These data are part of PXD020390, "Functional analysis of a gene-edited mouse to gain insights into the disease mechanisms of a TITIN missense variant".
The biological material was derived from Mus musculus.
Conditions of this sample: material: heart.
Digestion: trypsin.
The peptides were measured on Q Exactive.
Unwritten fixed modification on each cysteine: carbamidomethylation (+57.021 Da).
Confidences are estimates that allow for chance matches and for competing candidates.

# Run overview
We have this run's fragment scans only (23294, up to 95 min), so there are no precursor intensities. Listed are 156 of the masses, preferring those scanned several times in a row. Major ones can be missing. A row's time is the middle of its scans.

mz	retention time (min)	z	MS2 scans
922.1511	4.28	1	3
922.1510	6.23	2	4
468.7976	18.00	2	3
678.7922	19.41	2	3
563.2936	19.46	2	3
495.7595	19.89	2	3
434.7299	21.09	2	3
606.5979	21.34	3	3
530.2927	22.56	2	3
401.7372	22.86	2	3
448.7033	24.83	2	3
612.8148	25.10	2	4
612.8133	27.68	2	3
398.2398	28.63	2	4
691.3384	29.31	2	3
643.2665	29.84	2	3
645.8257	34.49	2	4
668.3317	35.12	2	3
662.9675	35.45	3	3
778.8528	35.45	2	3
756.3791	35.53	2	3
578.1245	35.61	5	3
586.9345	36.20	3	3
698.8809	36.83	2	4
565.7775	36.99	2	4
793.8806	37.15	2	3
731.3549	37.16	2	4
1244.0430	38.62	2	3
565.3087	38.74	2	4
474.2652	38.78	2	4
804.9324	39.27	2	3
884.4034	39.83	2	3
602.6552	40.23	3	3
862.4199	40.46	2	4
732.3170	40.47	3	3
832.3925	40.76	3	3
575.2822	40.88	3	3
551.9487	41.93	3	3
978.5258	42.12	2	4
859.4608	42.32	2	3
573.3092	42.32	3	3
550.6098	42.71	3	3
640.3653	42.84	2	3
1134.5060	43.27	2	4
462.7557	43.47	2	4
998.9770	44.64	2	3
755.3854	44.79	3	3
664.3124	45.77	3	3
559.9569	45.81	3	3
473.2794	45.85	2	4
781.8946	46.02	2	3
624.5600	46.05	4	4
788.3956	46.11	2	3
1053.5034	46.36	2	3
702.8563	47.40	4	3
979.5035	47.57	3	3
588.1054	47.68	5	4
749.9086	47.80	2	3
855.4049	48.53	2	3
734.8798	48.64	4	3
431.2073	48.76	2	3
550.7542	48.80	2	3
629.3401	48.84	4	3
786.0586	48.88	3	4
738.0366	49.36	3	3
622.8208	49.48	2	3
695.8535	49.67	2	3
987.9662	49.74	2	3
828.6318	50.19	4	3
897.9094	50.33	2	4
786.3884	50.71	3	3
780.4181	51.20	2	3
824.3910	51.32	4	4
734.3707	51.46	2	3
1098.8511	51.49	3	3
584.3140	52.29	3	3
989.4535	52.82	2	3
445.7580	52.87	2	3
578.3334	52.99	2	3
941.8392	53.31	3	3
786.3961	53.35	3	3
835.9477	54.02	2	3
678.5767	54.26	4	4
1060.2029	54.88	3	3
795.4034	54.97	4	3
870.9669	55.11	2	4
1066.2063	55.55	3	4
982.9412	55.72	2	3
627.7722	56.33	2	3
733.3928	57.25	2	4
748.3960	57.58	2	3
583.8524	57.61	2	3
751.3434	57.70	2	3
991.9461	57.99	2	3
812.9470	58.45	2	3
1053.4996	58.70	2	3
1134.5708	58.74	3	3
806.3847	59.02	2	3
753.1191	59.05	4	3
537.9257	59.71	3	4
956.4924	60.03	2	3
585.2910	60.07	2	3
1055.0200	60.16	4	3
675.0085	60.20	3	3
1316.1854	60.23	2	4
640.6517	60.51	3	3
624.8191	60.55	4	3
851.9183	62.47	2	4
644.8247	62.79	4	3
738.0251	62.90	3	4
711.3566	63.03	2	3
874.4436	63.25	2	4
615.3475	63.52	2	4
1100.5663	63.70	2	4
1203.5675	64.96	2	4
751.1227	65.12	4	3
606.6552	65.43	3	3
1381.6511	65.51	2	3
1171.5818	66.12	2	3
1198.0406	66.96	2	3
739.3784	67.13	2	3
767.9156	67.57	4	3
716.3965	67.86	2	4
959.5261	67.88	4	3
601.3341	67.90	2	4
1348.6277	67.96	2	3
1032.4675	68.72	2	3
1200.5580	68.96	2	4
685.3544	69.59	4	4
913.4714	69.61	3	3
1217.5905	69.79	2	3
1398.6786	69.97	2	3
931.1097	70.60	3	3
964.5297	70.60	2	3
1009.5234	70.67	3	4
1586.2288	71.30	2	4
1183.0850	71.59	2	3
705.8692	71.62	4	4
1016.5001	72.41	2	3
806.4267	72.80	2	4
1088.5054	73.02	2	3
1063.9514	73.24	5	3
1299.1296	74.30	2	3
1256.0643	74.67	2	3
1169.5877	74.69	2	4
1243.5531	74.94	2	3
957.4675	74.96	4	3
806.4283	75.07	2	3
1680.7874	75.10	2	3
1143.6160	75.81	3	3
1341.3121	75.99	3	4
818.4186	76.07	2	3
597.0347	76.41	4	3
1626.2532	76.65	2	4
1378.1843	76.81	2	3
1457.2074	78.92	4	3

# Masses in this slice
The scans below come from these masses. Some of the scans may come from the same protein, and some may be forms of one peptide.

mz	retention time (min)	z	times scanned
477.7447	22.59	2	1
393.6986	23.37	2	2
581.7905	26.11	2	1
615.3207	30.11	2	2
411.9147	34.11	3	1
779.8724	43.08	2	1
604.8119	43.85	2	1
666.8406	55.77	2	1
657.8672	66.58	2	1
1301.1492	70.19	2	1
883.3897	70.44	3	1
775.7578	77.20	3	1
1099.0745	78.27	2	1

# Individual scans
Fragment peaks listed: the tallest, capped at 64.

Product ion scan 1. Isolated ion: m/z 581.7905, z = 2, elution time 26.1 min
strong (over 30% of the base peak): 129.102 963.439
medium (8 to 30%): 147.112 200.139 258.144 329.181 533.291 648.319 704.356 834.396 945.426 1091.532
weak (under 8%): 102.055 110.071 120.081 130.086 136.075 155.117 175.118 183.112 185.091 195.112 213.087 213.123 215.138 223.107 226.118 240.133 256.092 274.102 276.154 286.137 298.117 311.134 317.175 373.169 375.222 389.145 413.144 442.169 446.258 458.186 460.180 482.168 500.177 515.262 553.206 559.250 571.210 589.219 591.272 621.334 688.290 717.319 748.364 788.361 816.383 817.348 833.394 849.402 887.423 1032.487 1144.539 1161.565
Ranking:
  AKEWDSAVEK, probability 0.99
Peak assignments: imm(E) 102.06, y1-H2O 129.10, y1-NH3 130.09, y1 147.11, b2-NH3 183.11, b2 200.14, int DSA-H2O 256.09, y2-H2O 258.14, int DSA 274.10, y2 276.15, b3 329.18, int DSAV 373.17, y3 375.22, int WDS 389.15, y4 446.26, int WDSA 460.18, b4 515.26, y5 533.29, int KEWD 559.25, y6 648.32, b6 717.32, b7 788.36, y7-H2O 816.38, y7 834.40, b8 887.42, y8-H2O 945.43, y8 963.44, y9 1091.53

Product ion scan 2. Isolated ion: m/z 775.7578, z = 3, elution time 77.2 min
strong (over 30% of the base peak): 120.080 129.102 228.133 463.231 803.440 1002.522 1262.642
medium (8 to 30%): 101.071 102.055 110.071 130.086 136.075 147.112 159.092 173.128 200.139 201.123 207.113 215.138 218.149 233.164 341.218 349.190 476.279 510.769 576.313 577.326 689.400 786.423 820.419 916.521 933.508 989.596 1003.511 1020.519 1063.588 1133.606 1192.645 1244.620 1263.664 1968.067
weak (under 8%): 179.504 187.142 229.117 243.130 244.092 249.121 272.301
Ranking:
  KSFLTQDLSLEFLNLINMAK, probability 0.99
Peak assignments: imm(Q) 101.07, imm(E) 102.06, imm(F) 120.08, y1-H2O 129.10, y1-NH3 130.09, y1 147.11, int LT-CO 187.14, y2-H2O 200.14, y2-NH3 201.12, int LT 215.14, y2 218.15, int LN 228.13, int DL 229.12, int QD 244.09, int LNL 341.22, y3 349.19, y4 463.23, b4 476.28, b9++ 510.77, y5 576.31, b5 577.33, y6 689.40, y7-NH3 786.42, y7 803.44, b7 820.42, y8 916.52, b8 933.51, b9-H2O 1002.52, b9-NH3 1003.51, b9 1020.52, y9 1063.59, b10 1133.61, y10 1192.65, b11-H2O 1244.62, b11 1262.64

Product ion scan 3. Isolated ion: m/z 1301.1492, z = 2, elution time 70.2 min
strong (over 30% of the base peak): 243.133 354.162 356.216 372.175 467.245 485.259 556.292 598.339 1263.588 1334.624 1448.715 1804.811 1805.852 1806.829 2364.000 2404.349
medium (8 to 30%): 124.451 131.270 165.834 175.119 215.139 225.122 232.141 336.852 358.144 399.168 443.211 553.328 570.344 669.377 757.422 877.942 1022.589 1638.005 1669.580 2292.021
Ranking:
  ELELLAQPMELASSEEVQMQLGR, probability 0.90
Peak assignments: y1 175.12, a2 215.14, b2-H2O 225.12, y2 232.14, b2 243.13, b3-H2O 354.16, int LEL 356.22, int PME 358.14, b3 372.18, b4-H2O 467.25, b4 485.26, a5 570.34, b5 598.34, b6 669.38, y11 1263.59, y12 1334.62

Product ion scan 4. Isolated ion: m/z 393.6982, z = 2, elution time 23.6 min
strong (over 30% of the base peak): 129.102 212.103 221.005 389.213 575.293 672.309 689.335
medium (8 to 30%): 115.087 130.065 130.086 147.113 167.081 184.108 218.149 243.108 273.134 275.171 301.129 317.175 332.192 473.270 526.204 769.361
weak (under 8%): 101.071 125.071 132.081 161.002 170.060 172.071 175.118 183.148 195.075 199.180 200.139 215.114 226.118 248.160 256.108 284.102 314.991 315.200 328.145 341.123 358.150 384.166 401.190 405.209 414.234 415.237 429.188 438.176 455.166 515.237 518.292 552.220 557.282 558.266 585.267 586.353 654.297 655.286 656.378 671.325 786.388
Ranking:
  PNWGGGAK, probability 0.99
Peak assignments: y1-H2O 129.10, y1-NH3 130.09, y1 147.11, int GGG 172.07, a2 184.11, b2-NH3 195.08, y2-H2O 200.14, b2 212.10, y2 218.15, int GGGA 243.11, int NW-CO 273.13, y3 275.17, int NW 301.13, y4 332.19, int NWG 358.15, y5 389.21, b4-NH3 438.18, b6-NH3 552.22, y6-NH3 558.27, y6 575.29, y7-NH3 672.31, y7 689.34, p 786.39

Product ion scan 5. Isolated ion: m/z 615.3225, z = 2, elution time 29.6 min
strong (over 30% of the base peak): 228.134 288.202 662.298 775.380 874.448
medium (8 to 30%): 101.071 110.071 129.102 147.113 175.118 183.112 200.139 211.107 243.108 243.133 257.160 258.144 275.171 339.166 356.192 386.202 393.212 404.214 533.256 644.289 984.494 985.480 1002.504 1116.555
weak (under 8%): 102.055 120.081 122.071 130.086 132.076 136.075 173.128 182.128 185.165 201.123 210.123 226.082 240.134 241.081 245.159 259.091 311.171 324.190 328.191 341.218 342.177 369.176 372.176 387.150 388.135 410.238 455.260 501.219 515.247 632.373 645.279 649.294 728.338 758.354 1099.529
Ranking:
  LNQVLEEEQK, probability 0.99
Peak assignments: imm(Q) 101.07, imm(E) 102.06, y1-H2O 129.10, y1-NH3 130.09, y1 147.11, a2 200.14, b2-H2O 210.12, b2-NH3 211.11, b2 228.13, int EE-H2O 241.08, int NQ 243.11, int LE 243.13, y2-H2O 257.16, y2-NH3 258.14, int EE 259.09, y2 275.17, b3-NH3 339.17, int QVL 341.22, int NQV 342.18, b3 356.19, int LEE 372.18, y3-H2O 386.20, int EEQ 387.15, int EEE 388.14, y3 404.21, b4 455.26, int LEEE 501.22, y4-H2O 515.25, y4 533.26, y5-H2O 644.29, y5 662.30, y6-NH3 758.35, y6 775.38, y7 874.45, y8-H2O 984.49, y8-NH3 985.48, y8 1002.50, y9-NH3 1099.53, y9 1116.56

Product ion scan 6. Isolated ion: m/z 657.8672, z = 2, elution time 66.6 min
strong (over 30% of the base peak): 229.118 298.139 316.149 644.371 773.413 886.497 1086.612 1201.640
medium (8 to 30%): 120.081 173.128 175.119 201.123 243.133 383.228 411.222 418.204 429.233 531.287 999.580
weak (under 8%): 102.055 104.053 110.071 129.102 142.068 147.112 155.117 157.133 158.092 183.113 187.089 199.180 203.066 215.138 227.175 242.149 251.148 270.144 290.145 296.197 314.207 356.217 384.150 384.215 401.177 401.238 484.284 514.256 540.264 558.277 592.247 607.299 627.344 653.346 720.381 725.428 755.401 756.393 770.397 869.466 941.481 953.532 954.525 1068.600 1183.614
Ranking:
  IDSLLELLQDR, probability 0.99
Peak assignments: imm(E) 102.06, y1-NH3 158.09, y1 175.12, int LL-CO 199.18, a2 201.12, int DS 203.07, int LE-CO 215.14, int LL 227.18, b2 229.12, int LQ 242.15, int LE 243.13, y2 290.15, int SLL-H2O 296.20, b3-H2O 298.14, int SLL 314.21, b3 316.15, int LLE 356.22, y3-NH3 401.18, a4 401.24, b4-H2O 411.22, y3 418.20, b4 429.23, y4-NH3 514.26, y4 531.29, y5-NH3 627.34, y5 644.37, b6-H2O 653.35, y6-H2O 755.40, y6-NH3 756.39, y6 773.41, y7-NH3 869.47, y7 886.50, y8 999.58, y9-H2O 1068.60, y9 1086.61, y10 1201.64

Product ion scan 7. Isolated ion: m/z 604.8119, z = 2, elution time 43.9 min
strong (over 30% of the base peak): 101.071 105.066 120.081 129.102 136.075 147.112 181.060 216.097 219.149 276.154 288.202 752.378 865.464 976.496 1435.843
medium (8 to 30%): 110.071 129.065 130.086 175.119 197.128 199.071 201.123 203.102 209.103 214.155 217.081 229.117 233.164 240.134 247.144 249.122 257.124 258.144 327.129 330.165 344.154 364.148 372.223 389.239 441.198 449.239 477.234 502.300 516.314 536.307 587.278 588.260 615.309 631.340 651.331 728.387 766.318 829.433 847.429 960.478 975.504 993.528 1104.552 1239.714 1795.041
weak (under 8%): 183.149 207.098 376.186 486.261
Ranking:
  SQQLTDFIEK, probability 0.99
Peak assignments: imm(Q) 101.07, imm(F) 120.08, y1-H2O 129.10, y1-NH3 130.09, y1 147.11, b2-NH3 199.07, b2 216.10, int TD 217.08, int QQ 257.12, y2-H2O 258.14, y2 276.15, b3-NH3 327.13, int LTD 330.17, b3 344.15, int TDF 364.15, int DFI 376.19, y3 389.24, int LTDF 477.23, y4 536.31, y5 651.33, y6 752.38, y7 865.46, y8-H2O 975.50, y8-NH3 976.50, y8 993.53, y9-NH3 1104.55
Another precursor seems to contribute: FVMTIENPAGK [z=2] - b2 247.14, y4 372.22, y6 615.31, y7 728.39, y9 960.48

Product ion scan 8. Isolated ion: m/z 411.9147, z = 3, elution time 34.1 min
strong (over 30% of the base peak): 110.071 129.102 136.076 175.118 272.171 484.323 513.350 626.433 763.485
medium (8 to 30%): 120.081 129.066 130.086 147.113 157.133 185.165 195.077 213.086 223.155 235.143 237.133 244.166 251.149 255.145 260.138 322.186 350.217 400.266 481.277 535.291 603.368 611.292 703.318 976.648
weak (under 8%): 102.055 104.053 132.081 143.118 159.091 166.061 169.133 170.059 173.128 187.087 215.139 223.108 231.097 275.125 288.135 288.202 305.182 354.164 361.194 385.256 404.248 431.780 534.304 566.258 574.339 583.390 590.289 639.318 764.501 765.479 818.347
Ranking:
  EELVHLIKPR, probability 0.99
Peak assignments: a1 102.06, imm(H) 110.07, y1 175.12, int HL-CO 223.16, a2 231.10, int VH 237.13, int HL 251.15, y2-NH3 255.15, y2 272.17, int LVH 350.22, b3-H2O 354.16, b6++ 361.19, y3 400.27, y7++ 431.78, y4 513.35, b5-H2O 590.29, y5 626.43, y6 763.49

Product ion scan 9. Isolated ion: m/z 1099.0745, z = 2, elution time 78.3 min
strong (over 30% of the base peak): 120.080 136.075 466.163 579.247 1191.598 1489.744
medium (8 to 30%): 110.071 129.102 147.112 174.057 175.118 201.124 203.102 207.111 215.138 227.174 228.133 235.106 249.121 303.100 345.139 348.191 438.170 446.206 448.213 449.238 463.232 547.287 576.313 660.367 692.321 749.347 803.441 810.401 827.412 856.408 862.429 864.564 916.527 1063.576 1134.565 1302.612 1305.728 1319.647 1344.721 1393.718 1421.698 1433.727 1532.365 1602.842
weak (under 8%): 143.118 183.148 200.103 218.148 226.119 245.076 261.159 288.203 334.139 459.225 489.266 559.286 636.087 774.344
Relative to scan 2, the neutral mass is about 128.12 Da lighter. Shared peaks include scan 2's y1, y2, y4, y5, y7, y8 and y9.
Ranking:
  SFLTQDLSLEFLNLINMAK, probability 0.90
Peak assignments: imm(F) 120.08, y1-H2O 129.10, y1 147.11, y2-NH3 201.12, a2 207.11, y2 218.15, b2 235.11, int TQD 345.14, b3 348.19, y4-NH3 446.21, b4 449.24, y4 463.23, b5-H2O 559.29, y5 576.31, b6 692.32, y7 803.44, y8 916.53, y9 1063.58, b10 1134.57, y11 1305.73, y14-H2O 1602.84

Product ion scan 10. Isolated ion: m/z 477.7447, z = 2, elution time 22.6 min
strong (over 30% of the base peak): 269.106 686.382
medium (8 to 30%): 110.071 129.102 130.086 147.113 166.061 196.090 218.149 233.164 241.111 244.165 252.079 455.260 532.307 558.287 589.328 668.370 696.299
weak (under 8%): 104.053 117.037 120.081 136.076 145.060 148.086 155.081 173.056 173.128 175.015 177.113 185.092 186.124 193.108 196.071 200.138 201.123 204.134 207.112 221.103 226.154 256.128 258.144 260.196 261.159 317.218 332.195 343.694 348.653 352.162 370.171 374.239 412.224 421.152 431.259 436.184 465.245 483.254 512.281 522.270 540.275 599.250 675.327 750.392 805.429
Ranking:
  MHPGTGGLGK, probability 0.99
Peak assignments: imm(M) 104.05, imm(H) 110.07, y1-H2O 129.10, y1-NH3 130.09, y1 147.11, int PG 155.08, y2-H2O 186.12, y2 204.13, a2 241.11, int PGT 256.13, y6-NH3++ 258.14, b2 269.11, y3 317.22, y8++ 343.69, int PGTGG 370.17, y4 374.24, y9++ 412.22, y5 431.26, int PGTGGL 483.25, y6 532.31, y7 589.33, y8-H2O 668.37, y8 686.38, y9-H2O 805.43

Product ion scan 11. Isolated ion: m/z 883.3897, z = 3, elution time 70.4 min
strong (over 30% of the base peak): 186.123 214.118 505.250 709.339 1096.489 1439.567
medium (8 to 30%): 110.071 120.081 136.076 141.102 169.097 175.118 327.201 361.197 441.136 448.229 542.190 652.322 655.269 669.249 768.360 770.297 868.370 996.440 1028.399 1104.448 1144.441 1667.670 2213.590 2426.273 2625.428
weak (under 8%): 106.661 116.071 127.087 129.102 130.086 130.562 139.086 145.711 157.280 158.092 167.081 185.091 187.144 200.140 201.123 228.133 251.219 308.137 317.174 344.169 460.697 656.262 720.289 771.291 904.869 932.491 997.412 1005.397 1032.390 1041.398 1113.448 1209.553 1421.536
Ranking: unassigned

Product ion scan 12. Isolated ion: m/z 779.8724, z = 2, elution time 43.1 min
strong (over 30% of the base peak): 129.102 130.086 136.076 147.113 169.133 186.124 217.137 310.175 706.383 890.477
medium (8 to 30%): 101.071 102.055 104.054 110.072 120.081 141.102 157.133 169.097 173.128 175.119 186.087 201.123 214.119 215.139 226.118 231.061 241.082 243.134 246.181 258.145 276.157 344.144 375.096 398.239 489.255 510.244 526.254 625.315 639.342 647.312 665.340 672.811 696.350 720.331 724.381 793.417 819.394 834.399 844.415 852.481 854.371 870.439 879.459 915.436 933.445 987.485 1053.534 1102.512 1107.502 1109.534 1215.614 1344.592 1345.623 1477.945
Ranking:
  NVDDFDKVVTDYK isolated at M+1, probability 0.90
Peak assignments: imm(F) 120.08, y1-H2O 129.10, y1-NH3 130.09, imm(Y) 136.08, y1 147.11, a2 186.12, b2 214.12, y2 310.18, y4 526.25, y5 625.32, y11++ 672.81, y6-H2O 706.38, y6 724.38, y7 852.48, b8-H2O 915.44, b8 933.45

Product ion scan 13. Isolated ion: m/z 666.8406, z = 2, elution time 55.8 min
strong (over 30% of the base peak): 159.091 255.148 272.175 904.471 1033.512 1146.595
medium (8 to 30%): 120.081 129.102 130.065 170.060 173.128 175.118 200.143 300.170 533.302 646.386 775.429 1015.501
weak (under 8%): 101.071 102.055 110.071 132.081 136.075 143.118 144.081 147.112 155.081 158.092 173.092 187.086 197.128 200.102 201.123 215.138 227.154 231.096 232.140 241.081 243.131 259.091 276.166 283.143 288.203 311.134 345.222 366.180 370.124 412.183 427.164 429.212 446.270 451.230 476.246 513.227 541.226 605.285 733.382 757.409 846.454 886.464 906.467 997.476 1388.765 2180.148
Ranking:
  WLEEELSTLGR, probability 0.99
Peak assignments: imm(E) 102.06, y1-NH3 158.09, imm(W) 159.09, int LS-CO 173.13, y1 175.12, int TL-H2O 197.13, int LS 201.12, int TL 215.14, int EE-CO 231.10, y2 232.14, int EE-H2O 241.08, int LE 243.13, int EE 259.09, a2 272.18, b2 300.17, y3 345.22, b3 429.21, y4 446.27, y5 533.30, y6 646.39, y7 775.43, y8-H2O 886.46, y8 904.47, y9-H2O 1015.50, y9 1033.51, y10 1146.60

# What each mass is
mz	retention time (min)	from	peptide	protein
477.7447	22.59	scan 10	MHPGTGGLGK	Ccdc141
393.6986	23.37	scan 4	PNWGGGAK	Csrp3
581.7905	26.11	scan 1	AKEWDSAVEK	Ccdc141
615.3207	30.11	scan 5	LNQVLEEEQK	Coq9
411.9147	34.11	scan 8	EELVHLIKPR	Ccdc141
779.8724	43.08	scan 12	NVDDFDKVVTDYK isolated at M+1	Ccdc141
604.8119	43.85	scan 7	SQQLTDFIEK	Ccdc141
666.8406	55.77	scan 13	WLEEELSTLGR	Ccdc141
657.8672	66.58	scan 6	IDSLLELLQDR	Ccdc141
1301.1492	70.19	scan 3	ELELLAQPMELASSEEVQMQLGR	Ccdc141
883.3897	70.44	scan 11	unknown	-
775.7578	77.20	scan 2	KSFLTQDLSLEFLNLINMAK	Ccdc141
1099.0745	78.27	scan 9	SFLTQDLSLEFLNLINMAK	Ccdc141

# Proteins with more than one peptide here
- Scans 1, 2, 3, 6, 7, 8, 9, 10, 12 and 13: 10 peptides of Coiled-coil domain-containing protein 141 (Ccdc141, E9Q8Q6). These scans cover residues 188-197, 220-230, 298-307, 542-552, 616-635, 797-829, 993-1005 and 1253-1262 of its 1531 residues.